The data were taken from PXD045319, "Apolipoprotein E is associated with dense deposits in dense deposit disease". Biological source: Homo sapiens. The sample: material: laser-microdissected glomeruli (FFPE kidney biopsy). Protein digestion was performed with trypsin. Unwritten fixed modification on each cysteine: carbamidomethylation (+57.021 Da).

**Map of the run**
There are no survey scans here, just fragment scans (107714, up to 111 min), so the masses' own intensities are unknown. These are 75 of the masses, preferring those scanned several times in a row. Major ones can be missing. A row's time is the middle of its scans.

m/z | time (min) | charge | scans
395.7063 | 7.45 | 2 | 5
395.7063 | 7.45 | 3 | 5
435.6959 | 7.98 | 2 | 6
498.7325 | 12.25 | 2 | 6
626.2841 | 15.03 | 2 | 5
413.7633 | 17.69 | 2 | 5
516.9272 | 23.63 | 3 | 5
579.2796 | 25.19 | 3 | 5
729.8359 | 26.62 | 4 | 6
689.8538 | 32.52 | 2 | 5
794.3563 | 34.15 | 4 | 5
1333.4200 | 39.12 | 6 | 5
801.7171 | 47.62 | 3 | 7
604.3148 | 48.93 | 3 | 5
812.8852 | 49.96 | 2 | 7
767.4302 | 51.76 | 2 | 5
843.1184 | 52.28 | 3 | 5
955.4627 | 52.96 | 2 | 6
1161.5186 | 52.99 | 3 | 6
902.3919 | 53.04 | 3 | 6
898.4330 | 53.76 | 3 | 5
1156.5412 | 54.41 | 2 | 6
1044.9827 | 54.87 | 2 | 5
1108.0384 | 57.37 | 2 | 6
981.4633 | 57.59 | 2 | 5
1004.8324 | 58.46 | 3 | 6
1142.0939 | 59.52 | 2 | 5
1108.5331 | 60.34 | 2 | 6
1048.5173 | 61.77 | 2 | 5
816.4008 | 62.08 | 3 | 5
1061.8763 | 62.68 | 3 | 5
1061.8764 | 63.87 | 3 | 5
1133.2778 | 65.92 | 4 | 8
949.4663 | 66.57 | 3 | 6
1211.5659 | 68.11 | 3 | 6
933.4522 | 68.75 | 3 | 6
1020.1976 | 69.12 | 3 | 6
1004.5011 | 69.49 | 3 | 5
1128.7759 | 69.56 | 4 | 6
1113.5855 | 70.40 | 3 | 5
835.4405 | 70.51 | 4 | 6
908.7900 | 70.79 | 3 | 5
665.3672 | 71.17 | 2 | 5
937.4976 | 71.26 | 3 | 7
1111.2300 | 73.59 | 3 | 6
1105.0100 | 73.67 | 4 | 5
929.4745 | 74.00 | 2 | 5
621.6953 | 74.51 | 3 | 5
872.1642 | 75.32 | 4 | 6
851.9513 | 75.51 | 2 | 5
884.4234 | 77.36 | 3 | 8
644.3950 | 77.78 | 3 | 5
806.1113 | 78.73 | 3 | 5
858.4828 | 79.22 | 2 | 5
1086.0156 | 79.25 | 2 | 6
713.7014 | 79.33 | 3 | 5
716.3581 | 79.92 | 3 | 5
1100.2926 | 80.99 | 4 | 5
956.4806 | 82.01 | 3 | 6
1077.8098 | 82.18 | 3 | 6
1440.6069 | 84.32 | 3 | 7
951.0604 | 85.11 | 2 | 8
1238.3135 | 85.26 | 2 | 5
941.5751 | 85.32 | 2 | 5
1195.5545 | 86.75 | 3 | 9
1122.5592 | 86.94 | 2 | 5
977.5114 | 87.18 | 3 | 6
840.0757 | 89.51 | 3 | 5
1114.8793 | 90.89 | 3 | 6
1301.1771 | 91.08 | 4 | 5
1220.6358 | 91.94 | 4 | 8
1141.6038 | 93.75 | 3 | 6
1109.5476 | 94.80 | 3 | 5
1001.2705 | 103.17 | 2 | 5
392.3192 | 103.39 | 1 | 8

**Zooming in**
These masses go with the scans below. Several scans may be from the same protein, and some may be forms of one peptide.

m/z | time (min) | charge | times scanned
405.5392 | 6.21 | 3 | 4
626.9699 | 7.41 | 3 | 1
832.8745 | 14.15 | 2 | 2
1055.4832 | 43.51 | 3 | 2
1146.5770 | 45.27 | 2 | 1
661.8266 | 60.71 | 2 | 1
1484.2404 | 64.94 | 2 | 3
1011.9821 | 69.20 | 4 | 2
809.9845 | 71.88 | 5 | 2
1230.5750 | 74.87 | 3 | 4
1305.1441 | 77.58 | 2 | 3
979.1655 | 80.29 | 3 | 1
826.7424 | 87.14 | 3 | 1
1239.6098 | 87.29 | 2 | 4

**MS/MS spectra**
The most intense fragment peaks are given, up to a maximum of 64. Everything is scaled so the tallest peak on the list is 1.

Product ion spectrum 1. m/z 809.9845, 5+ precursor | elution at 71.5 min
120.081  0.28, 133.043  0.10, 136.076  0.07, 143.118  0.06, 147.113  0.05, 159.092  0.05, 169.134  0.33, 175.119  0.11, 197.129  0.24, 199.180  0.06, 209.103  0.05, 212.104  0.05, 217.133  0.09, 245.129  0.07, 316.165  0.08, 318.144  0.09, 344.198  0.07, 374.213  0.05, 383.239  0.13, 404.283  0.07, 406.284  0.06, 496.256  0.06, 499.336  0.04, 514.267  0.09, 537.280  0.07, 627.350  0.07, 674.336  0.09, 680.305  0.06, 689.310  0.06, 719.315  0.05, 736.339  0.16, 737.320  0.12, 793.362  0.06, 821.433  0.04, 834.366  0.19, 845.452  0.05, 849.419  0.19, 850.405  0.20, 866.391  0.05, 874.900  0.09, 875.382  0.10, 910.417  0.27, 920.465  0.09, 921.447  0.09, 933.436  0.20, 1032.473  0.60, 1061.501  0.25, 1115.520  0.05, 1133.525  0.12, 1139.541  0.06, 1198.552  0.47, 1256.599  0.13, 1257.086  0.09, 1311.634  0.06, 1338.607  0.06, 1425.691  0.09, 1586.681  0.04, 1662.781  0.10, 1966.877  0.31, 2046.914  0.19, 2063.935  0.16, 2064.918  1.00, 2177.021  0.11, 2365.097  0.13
Annotated peaks:
120.081,F immonium
133.043,C(cam) immonium
136.076,Y immonium
169.134,internal PV-CO
175.119,y1
197.129,internal PV
209.103,b2
217.133,internal PF-CO
245.129,internal PF
316.165,internal PFA
344.198,internal PVF
374.213,y3
537.280,y4
674.336,y5
680.305,b6
719.315,b7-H2O
737.320,b7
793.362,y12++
834.366,y6
850.405,b8
866.391,y13-NH3++
874.900,y13++
910.417,y14++
921.447,b9
933.436,y7
1032.473,y16++
1061.501,y8
1139.541,y18++
1198.552,y9
1256.599,y20++
1311.634,y10
1338.607,b13
1425.691,y11
1966.877,y15
2046.914,y16-NH3
2063.935,y16
2177.021,y17
2365.097,y19
Match: AHN(+0.98)QDLGLAGSCLPVFSTLPFAYCNIHQVCHYAQR
Estimated confidence: 0.55
Other contenders: AHNQ(+0.98)DLGLAGSCLPVFSTLPFAYCNIHQVCHYAQR [0.40]
These differ only in where the modification sits.

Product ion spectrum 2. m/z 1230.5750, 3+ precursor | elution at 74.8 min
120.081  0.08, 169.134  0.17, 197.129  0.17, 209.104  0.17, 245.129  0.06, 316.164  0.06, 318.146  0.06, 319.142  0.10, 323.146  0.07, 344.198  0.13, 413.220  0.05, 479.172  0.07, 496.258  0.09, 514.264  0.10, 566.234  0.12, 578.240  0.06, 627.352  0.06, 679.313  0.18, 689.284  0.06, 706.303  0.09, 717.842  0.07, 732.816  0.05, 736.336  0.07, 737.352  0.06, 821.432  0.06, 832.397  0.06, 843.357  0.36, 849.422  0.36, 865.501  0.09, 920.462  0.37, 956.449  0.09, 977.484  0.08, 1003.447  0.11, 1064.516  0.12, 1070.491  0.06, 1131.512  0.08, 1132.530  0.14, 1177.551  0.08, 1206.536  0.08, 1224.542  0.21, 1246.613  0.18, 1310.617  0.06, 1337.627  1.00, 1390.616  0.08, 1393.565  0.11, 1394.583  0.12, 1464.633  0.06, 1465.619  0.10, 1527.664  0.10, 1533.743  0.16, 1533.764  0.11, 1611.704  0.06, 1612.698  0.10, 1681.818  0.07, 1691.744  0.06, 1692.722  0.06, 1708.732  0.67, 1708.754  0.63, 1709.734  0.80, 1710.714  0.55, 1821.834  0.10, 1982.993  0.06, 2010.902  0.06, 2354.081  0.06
Annotated peaks:
120.081,F immonium
169.134,internal PV-CO
197.129,internal PV
209.104,b2
245.129,internal PF
316.164,internal PFA
319.142,y2
323.146,b3
344.198,internal PVF
479.172,y3
566.234,b5
578.240,y4
679.313,b6
689.284,y5-NH3
706.303,y5
717.842,b14++
732.816,y11++
736.336,b7
821.432,a8
832.397,b8-NH3
843.357,y6
849.422,b8
920.462,b9
956.449,y7
977.484,b10
1064.516,b11
1070.491,y8
1206.536,b12-H2O
1224.542,b12
1310.617,b24++
1337.627,b13
1393.565,y10
1464.633,y11
1533.743,b15
1611.704,y12
1612.698,y12 isotope
1708.732,y13
1709.734,y13 isotope
1821.834,y14
Match: AHNQDLGLAGSCLPVFSTLPFAYCNIHQVCHY
Estimated confidence: 0.99
Other contenders: n/a

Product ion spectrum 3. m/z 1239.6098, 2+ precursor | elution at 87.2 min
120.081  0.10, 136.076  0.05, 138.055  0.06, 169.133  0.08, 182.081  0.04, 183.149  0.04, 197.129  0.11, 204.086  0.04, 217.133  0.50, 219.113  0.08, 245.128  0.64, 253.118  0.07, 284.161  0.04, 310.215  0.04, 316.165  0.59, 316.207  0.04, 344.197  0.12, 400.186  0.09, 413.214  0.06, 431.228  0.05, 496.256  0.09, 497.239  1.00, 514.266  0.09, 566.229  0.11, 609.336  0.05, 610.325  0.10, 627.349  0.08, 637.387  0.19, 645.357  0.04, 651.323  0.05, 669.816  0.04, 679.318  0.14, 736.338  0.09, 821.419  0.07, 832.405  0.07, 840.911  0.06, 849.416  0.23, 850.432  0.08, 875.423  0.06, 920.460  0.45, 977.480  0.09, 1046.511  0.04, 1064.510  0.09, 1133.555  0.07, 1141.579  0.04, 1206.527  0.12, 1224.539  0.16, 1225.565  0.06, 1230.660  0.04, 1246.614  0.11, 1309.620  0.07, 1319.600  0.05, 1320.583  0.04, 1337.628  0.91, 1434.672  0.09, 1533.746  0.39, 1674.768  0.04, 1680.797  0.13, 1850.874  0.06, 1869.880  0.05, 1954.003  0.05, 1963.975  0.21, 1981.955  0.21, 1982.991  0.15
Relative to scan 2, this peptide measures about 1211.50 Da lighter. Recurring here: that scan's b7, b8, b9, b10, b11, b12, b13 and b15. Shifted by that mass: scan 2's y13 to 497.239 (y4 here), y14 to 610.325 (y5 here).
Annotated peaks:
120.081,F immonium
136.076,Y immonium
169.133,internal PV-CO
182.081,y1
197.129,internal PV
217.133,internal PF-CO
219.113,internal FA
245.128,internal PF
253.118,y2
316.165,internal PFA
344.197,internal PVF
400.186,y3
431.228,internal PVFS
497.239,y4
566.229,b5
610.325,y5
645.357,internal PVFSTL
651.323,a6
679.318,b6
736.338,b7
832.405,b8-NH3
840.911,b16++
849.416,b8
875.423,b17-H2O++
920.460,b9
977.480,b10
1046.511,b11-H2O
1064.510,b11
1141.579,y10
1206.527,b12-H2O
1224.539,b12
1319.600,b13-H2O
1320.583,b13-NH3
1337.628,b13
1434.672,b14
1533.746,b15
1680.797,b16
1850.874,b18-H2O
1963.975,b19-H2O
1981.955,b19
Match: AHNQDLGLAGSCLPVFSTLPFAY
Estimated confidence: 0.99
Other contenders: n/a

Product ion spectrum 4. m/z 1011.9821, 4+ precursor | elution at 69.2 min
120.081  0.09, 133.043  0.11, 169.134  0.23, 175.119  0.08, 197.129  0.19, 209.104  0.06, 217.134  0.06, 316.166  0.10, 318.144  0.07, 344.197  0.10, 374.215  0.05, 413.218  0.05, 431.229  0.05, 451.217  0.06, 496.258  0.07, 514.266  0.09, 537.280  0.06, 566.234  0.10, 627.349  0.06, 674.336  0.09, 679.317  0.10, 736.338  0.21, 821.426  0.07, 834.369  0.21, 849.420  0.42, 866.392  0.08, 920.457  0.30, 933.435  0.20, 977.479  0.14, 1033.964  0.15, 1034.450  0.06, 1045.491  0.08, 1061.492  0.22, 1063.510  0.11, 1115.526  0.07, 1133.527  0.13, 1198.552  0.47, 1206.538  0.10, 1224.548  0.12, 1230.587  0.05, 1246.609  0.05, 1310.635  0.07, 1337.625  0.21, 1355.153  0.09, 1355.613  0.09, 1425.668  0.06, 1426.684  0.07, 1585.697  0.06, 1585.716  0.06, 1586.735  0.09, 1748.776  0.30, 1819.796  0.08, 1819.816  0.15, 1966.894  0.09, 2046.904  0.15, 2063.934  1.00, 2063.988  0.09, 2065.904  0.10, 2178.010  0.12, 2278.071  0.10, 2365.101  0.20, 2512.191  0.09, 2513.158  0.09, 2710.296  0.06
Against scan 2, this peptide measures about 355.20 Da heavier. Shared peaks include scan 2's b6, b7, b8, b9, b10, b12, b13 and b24++. Moved by the same mass: scan 2's y2 to 674.336 (y5 here), y3 to 834.369 (y6 here), y4 to 933.435 (y7 here), y5 to 1061.492 (y8 here), y6 to 1198.552 (y9 here).
Annotated peaks:
120.081,F immonium
133.043,C(cam) immonium
169.134,internal PV-CO
175.119,y1
197.129,internal PV
209.104,b2
316.166,internal PFA
344.197,internal PVF
374.215,y3
431.229,internal PVFS
537.280,y4
566.234,b5
674.336,y5
679.317,b6
736.338,b7
821.426,a8
834.369,y6
849.420,b8
920.457,b9
933.435,y7
977.479,b10
1061.492,y8
1198.552,y9
1206.538,b12-H2O
1224.548,b12
1310.635,b24++
1337.625,b13
1425.668,y11
1585.716,y12
1748.776,y13
1819.816,y14
1966.894,y15
2046.904,y16-NH3
2063.934,y16
2278.071,y18
2365.101,y19
2512.191,y20
Match: AHNQDLGLAGSCLPVFSTLPFAYCNIHQVCHYAQR
Estimated confidence: 0.99
Other contenders: n/a

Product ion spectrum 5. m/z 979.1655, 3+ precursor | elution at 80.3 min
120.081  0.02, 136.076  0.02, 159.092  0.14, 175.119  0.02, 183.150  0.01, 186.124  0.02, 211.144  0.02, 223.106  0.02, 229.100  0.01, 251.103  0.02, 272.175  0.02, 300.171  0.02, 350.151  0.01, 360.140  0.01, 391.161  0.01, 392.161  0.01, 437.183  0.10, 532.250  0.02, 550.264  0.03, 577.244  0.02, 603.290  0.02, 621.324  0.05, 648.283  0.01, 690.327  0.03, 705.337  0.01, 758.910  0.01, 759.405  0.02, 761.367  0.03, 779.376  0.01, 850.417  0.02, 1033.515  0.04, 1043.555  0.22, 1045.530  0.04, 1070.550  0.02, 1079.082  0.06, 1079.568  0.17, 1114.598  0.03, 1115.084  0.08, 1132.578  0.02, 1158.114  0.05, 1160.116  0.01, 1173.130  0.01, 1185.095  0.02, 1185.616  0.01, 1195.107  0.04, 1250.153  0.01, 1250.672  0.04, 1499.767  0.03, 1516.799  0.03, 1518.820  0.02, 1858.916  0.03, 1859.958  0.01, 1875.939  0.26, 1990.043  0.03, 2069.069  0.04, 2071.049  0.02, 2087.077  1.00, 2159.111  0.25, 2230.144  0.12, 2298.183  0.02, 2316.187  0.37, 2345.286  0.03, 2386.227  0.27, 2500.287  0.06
Annotated peaks:
136.076,Y immonium
159.092,W immonium
175.119,y1
223.106,a2
251.103,b2
360.140,internal PMM
437.183,b3
532.250,b4-H2O
550.264,b4
603.290,b5-H2O
621.324,y5
690.327,b6-H2O
758.910,y13++
759.405,y13++ isotope
761.367,b7-H2O
779.376,b7
850.417,b8
1043.555,y18++
1070.550,y19-NH3++
1079.082,y19++
1114.598,y20++
1158.114,y21++
1185.095,y22-NH3++
1250.153,y23++
1499.767,y13-NH3
1516.799,y13
1858.916,y16-NH3
1875.939,y16
2069.069,y18-NH3
2298.183,y21-NH3
2386.227,y22
Match: SYWLASAAPLPMMPLSEEAIRPYVSR
Estimated confidence: 0.90
Other contenders: n/a

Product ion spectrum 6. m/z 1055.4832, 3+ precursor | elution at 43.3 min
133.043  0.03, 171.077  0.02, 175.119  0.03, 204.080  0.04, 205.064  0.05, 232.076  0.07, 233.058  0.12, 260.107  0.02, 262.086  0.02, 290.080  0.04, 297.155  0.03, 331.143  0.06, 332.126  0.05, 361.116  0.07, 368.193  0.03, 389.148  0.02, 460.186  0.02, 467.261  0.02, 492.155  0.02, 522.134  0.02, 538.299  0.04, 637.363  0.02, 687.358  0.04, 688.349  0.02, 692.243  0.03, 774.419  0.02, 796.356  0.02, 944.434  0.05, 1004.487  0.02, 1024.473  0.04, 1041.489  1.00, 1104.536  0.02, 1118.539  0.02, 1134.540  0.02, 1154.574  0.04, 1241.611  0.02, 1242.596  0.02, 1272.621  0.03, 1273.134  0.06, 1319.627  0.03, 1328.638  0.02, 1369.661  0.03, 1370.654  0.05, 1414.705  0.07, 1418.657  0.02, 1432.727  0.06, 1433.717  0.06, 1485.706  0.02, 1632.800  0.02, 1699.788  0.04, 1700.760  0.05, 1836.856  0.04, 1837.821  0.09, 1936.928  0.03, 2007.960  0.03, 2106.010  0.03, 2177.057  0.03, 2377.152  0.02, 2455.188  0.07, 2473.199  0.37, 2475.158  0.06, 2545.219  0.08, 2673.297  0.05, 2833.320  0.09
Annotated peaks: -
Match: unknown

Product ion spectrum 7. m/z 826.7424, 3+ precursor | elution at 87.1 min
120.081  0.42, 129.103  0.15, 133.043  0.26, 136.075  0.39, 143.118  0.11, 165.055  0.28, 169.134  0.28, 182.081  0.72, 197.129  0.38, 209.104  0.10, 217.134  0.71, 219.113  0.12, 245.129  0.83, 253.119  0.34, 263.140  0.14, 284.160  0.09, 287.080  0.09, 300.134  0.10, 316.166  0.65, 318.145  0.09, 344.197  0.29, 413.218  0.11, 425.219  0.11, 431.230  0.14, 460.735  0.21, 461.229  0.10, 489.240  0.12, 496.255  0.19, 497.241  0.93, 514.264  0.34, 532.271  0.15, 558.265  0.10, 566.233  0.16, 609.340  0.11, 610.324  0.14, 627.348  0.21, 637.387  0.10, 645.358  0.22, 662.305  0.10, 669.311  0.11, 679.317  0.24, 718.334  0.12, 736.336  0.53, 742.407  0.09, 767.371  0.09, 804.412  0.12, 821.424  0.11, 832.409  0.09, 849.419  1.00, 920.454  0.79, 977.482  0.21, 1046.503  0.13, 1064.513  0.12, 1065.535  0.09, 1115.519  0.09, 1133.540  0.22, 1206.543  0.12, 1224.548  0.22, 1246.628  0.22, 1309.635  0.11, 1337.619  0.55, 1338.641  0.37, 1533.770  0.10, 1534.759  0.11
Same neutral mass as scan 3, at another charge and at about the same time. The peaks in common include that scan's b11, b12, b13, b15, y1, y2, y4 and y5.
Annotated peaks:
120.081,F immonium
133.043,C(cam) immonium
136.075,Y immonium
169.134,internal PV-CO
182.081,y1
197.129,internal PV
209.104,b2
217.134,internal PF-CO
219.113,internal FA
245.129,internal PF
253.119,y2
316.166,internal PFA
344.197,internal PVF
425.219,b8++
431.230,internal PVFS
460.735,b9++
489.240,b10++
497.241,y4
566.233,b5
610.324,y5
645.358,internal PVFSTL
669.311,b13++
679.317,b6
718.334,b7-H2O
736.336,b7
767.371,b15++
821.424,a8
832.409,b8-NH3
849.419,b8
920.454,b9
977.482,b10
1046.503,b11-H2O
1064.513,b11
1206.543,b12-H2O
1224.548,b12
1309.635,a13
1337.619,b13
1533.770,b15
Match: AHNQDLGLAGSCLPVFSTLPFAY
Estimated confidence: 0.99
Other contenders: n/a

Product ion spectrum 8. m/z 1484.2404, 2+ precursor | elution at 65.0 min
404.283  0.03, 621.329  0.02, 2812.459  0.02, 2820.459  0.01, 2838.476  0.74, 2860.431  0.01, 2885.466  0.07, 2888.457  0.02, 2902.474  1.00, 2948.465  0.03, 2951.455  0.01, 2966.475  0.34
Annotated peaks:
621.329,y5
Match: SYWLASAAPLPM(+15.99)M(+15.99)PLSEEAIRPYVSR
Estimated confidence: 0.60
Other contenders: something unlisted [0.40]

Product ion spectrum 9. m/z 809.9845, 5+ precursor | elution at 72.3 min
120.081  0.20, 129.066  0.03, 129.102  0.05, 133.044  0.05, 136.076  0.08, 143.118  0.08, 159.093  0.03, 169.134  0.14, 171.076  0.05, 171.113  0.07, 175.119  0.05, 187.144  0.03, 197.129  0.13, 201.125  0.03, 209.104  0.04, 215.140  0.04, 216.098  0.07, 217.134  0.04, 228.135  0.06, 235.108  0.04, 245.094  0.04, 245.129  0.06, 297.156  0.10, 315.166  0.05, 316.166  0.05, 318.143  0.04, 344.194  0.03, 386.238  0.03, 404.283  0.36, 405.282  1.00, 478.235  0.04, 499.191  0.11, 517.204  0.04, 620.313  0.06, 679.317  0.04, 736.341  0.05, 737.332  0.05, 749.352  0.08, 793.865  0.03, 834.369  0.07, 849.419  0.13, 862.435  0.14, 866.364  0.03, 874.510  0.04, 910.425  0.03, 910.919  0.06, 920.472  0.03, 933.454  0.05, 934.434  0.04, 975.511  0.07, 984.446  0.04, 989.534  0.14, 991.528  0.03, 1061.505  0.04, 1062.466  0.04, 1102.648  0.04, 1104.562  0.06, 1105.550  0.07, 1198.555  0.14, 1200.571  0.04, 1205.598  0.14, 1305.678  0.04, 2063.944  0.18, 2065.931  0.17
Against scan 4, this peptide measures about 0.99 Da heavier. Recurring here: that scan's b7, b8, b9, y1, y6, y7, y8 and y9.
Annotated peaks:
120.081,F immonium
133.044,C(cam) immonium
136.076,Y immonium
175.119,y1
209.104,b2
216.098,internal AGS
316.166,internal PFA
679.317,b6
736.341,b7
793.865,y12++
834.369,y6
849.419,b8
910.919,y14++
920.472,b9
933.454,y7
984.446,y15++
1061.505,y8
1104.562,b21-H2O++
1198.555,y9
Match: AHNQDLGLAGSCLPVFSTLPFAYCN(+0.98)IHQVCHYAQR
Estimated confidence: 0.60
Other contenders: AHNQDLGLAGSCLPVFSTLPFAYCNIHQVCHYAQR at M+1 [0.05]; something unlisted [0.35]
The extra dalton could be deamidation or an isotope peak.

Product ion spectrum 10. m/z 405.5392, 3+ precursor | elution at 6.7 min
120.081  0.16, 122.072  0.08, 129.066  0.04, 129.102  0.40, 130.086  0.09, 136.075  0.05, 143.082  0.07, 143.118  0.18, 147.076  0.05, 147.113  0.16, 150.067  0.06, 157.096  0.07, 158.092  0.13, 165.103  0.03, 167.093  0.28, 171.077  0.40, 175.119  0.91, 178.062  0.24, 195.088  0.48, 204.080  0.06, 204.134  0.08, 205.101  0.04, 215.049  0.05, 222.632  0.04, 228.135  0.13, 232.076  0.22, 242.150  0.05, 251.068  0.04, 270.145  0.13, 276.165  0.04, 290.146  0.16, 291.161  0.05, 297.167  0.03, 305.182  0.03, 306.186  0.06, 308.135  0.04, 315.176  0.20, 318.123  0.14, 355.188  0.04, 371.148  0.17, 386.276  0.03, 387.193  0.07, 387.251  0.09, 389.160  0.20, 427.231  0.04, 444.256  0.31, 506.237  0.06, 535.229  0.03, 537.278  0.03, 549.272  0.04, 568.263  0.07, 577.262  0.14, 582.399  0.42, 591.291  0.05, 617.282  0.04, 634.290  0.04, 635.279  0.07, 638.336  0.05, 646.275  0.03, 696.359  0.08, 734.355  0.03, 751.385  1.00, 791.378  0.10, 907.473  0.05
Annotated peaks:
129.102,internal GV-CO
143.082,internal P(+15.99)G-CO
157.096,internal GV
158.092,y1-NH3
167.093,a2
171.077,internal P(+15.99)G
175.119,y1
195.088,b2
222.632,y4++
270.145,internal P(+15.99)GV
291.161,y5++
308.135,b3
427.231,y4-NH3
444.256,y4
634.290,b7
638.336,y6
734.355,y7-NH3
751.385,y7
907.473,y9
Match: GHP(+15.99)GVP(+15.99)GHP(+15.99)GVR
Estimated confidence: 0.75
Other contenders: something unlisted [0.25]

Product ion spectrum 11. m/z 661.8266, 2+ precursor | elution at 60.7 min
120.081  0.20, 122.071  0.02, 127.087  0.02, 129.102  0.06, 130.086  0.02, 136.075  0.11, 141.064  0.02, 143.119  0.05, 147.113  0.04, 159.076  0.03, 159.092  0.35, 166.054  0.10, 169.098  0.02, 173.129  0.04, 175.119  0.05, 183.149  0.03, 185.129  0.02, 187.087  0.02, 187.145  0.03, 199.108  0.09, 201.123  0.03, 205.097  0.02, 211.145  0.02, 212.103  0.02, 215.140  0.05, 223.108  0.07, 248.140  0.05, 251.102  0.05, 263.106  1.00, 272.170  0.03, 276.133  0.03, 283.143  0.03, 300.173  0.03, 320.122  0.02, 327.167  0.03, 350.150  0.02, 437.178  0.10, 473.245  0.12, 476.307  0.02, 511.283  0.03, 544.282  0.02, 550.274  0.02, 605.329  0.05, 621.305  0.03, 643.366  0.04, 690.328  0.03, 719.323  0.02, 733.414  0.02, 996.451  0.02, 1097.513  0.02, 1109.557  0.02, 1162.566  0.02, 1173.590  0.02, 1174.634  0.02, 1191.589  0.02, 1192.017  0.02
Compared with scan 5, the neutral mass is about 1612.84 Da lighter. The peaks in common include scan 5's b2, b3 and b4. Shifted by that mass: scan 5's y16 to 263.106 (y2 here).
Annotated peaks:
136.075,Y immonium
159.076,internal AS
159.092,W immonium
166.054,y1
169.098,internal AP
183.149,internal PL-CO
185.129,internal LA
199.108,y2-CH4SO
211.145,internal PL
223.108,a2
251.102,b2
263.106,y2
300.173,internal WL
327.167,internal SAAP
350.150,internal YW
437.178,b3
473.245,y4
544.282,y5
550.274,b4
621.305,b5
690.328,b6-H2O
Match: SYWLASAAPLPM(+15.99)
Estimated confidence: 0.90
Other contenders: SYWLASAAPLP(+15.99)M [0.10]
These differ only in where the modification sits.

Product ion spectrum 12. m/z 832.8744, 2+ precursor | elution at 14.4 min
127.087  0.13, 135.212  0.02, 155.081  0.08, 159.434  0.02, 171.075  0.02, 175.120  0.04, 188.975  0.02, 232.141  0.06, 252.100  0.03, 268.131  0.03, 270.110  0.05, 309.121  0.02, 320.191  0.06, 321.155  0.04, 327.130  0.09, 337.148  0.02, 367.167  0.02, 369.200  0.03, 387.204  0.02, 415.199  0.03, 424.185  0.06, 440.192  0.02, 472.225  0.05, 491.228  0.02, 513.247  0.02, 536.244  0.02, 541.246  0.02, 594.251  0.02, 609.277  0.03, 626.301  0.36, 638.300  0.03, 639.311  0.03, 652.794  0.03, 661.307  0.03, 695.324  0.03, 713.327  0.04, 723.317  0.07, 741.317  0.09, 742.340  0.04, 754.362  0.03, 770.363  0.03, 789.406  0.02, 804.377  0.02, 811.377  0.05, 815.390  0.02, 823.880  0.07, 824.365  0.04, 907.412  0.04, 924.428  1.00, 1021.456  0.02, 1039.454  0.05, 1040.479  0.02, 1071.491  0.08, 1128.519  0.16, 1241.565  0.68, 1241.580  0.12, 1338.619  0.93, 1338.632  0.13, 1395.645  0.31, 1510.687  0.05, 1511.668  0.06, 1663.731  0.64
Annotated peaks:
127.087,a2
155.081,b2
171.075,internal P(+15.99)G
175.120,y1
232.141,y2
252.100,b3-H2O
268.131,internal GPP(+15.99)
270.110,b3
309.121,b4-H2O
327.130,b4
369.200,y3
415.199,internal PP(+15.99)GF
424.185,b5
513.247,y5
536.244,y10++
594.251,b7
609.277,y6-NH3
626.301,y6
661.307,y13-NH3++
713.327,a8
723.317,b8-H2O
741.317,b8
754.362,y7
804.377,y16++
811.377,y8
823.880,parent-H2O++
824.365,parent-NH3++
907.412,y9-NH3
924.428,y9
1021.456,b11-H2O
1039.454,b11
1071.491,y10
1128.519,y11
1241.565,y12
1338.619,y13
1395.645,y14
1510.687,y15
Match: GPDGPP(+15.99)GFP(+15.99)GQP(+15.99)GSHGR
Estimated confidence: 0.75
Other contenders: something unlisted [0.25]

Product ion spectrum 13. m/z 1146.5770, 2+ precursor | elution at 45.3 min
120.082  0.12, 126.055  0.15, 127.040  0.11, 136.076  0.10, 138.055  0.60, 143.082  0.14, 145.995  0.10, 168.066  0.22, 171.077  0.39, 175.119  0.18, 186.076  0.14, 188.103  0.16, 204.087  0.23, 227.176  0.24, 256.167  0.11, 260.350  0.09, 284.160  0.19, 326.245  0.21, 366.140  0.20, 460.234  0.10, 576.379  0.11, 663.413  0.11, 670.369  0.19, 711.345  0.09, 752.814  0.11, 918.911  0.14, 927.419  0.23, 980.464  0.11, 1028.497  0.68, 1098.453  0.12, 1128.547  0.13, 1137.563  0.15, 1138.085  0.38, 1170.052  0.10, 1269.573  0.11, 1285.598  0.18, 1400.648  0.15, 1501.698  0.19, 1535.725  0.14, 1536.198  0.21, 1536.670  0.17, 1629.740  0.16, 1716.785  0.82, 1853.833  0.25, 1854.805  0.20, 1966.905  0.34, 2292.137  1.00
Annotated peaks:
175.119,y1
227.176,b2
326.245,b3
460.234,y4
576.379,b5
663.413,b6
670.369,y6
918.911,y16-NH3++
927.419,y16++
1028.497,y9
1137.563,parent-H2O++
1138.085,parent-NH3++
1285.598,y11
1400.648,y12
1501.698,y13
1629.740,y14
1716.785,y15
1853.833,y16
1966.905,y17
2292.137,parent
Match: LLVLHSQTDQEPTCPLGMPR
Estimated confidence: 0.99
Other contenders: n/a

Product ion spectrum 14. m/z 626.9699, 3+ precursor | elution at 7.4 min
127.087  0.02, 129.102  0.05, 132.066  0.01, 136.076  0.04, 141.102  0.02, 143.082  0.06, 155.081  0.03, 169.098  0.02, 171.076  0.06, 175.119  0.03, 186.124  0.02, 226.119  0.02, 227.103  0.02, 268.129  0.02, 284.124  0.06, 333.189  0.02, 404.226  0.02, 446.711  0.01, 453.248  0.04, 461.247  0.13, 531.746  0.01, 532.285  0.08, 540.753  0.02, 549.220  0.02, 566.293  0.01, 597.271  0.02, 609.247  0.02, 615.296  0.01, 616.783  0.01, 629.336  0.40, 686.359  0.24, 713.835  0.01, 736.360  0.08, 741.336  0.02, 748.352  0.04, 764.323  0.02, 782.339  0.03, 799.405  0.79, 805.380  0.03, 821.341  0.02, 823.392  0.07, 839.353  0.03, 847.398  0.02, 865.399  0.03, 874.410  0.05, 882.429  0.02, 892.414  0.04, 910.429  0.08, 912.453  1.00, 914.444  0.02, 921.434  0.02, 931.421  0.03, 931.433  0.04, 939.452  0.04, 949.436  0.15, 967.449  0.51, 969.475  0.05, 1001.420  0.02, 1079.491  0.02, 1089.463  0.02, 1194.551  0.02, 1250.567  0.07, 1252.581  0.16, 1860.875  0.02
Annotated peaks:
127.087,internal GP-CO
143.082,internal P(+15.99)G-CO
155.081,internal GP
169.098,b2-NH3
171.076,internal P(+15.99)G
175.119,y1
186.124,b2
226.119,internal GPA
227.103,internal P(+15.99)P(+15.99)
268.129,internal GPP(+15.99)
284.124,internal P(+15.99)GP(+15.99)
333.189,y3
404.226,y4
446.711,b10-H2O++
453.248,b5
461.247,y5
531.746,b12-H2O++
532.285,y6
540.753,b12++
566.293,b6
597.271,b13++
616.783,b14-H2O++
629.336,y7
686.359,y8
713.835,y16++
736.360,b8
799.405,y9
805.380,b9-H2O
823.392,b9
847.398,y19++
882.429,a10
892.414,b10-H2O
910.429,b10
912.453,y10
939.452,a11
949.436,b11-H2O
967.449,b11
969.475,y11
1250.567,b14
Match: KGPP(+15.99)GP(+15.99)P(+15.99)GSSGP(+15.99)P(+15.99)GPAGATGR
Estimated confidence: 0.70
Other contenders: something unlisted [0.30]

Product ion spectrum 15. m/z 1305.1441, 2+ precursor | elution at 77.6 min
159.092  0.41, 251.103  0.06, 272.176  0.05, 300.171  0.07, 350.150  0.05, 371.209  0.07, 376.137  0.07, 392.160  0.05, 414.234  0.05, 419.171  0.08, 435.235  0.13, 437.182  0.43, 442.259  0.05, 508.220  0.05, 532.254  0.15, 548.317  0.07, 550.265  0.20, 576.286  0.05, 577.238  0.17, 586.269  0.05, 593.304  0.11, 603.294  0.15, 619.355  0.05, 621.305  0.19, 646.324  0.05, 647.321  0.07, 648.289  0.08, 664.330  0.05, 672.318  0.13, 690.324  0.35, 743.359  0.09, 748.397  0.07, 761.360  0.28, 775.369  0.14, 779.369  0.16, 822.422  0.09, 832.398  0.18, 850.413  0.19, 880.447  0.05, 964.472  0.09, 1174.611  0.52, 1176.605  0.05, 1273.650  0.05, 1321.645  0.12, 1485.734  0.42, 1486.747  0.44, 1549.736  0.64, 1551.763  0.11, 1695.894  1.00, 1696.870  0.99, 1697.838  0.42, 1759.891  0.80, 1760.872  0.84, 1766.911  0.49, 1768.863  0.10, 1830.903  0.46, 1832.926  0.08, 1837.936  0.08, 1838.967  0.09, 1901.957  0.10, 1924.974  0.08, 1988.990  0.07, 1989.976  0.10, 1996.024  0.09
Against scan 11, this peptide measures about 1286.63 Da heavier. Recurring here: scan 11's b2, b3, b4 and b5. Shifted by that mass: that scan's y2 to 1549.736 (y13 here), y4 to 1759.891 (y15 here), y5 to 1830.903 (y16 here).
Annotated peaks:
159.092,W immonium
251.103,b2
272.176,internal WL-CO
300.171,internal WL
350.150,internal YW
371.209,internal WLA
376.137,internal PMM(+15.99)
419.171,b3-H2O
435.235,y3
437.182,b3
532.254,b4-H2O
548.317,y4
550.265,b4
586.269,internal PLPMM(+15.99)
593.304,a5
603.294,b5-H2O
619.355,y5
621.305,b5
690.324,b6-H2O
748.397,y6
761.360,b7-H2O
775.369,y13++
779.369,b7
832.398,b8-H2O
850.413,b8
880.447,y15++
964.472,y8
1174.611,y10
1321.645,y11
1485.734,y13-CH4SO
1486.747,y13-CH4SO isotope
1549.736,y13
1759.891,y15
1766.911,y16-CH4SO
1830.903,y16
1901.957,y17
1924.974,y18-CH4SO
1988.990,y18
1996.024,y19-CH4SO
Match: SYWLASAAPLPMM(+15.99)PLSEEAIRPY
Estimated confidence: 0.85
Other contenders: SYWLASAAPLPM(+15.99)MPLSEEAIRPY [0.10]
These differ only in where the modification sits.

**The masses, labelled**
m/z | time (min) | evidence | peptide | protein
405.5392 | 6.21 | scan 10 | GHP(+15.99)GVP(+15.99)GHP(+15.99)GVR (uncertain) | COL4A4, if the peptide is right
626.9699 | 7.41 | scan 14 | KGPP(+15.99)GP(+15.99)P(+15.99)GSSGP(+15.99)P(+15.99)GPAGATGR (uncertain) | COL4A4, if the peptide is right
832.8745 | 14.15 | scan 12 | GPDGPP(+15.99)GFP(+15.99)GQP(+15.99)GSHGR (uncertain) | COL4A4, if the peptide is right
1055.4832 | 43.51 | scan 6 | unassigned | -
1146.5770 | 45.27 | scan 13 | LLVLHSQTDQEPTCPLGMPR | COL4A4
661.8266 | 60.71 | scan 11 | SYWLASAAPLPM(+15.99) (site uncertain) | COL4A4
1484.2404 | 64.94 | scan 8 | SYWLASAAPLPM(+15.99)M(+15.99)PLSEEAIRPYVSR (uncertain) | COL4A4, if the peptide is right
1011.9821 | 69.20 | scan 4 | AHNQDLGLAGSCLPVFSTLPFAYCNIHQVCHYAQR | COL4A4
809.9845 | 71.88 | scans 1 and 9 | AHNQDLGLAGSCLPVFSTLPFAYCN(+0.98)IHQVCHYAQR (uncertain) | COL4A4, if the peptide is right
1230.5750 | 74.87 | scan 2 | AHNQDLGLAGSCLPVFSTLPFAYCNIHQVCHY | COL4A4
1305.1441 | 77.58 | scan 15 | SYWLASAAPLPMM(+15.99)PLSEEAIRPY (site uncertain) | COL4A4
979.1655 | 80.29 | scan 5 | SYWLASAAPLPMMPLSEEAIRPYVSR | COL4A4
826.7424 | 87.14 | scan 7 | AHNQDLGLAGSCLPVFSTLPFAY | COL4A4
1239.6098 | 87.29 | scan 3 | AHNQDLGLAGSCLPVFSTLPFAY | COL4A4

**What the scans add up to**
- Scans 1, 2, 3, 4, 5, 7, 11, 13 and 15: 7 peptides of Collagen alpha-4(IV) chain (COL4A4, P53420). These scans cover residues 1467-1486, 1502-1536 and 1540-1565 of its 1690 residues. Scans 8, 9, 10, 12 and 14 may belong here too.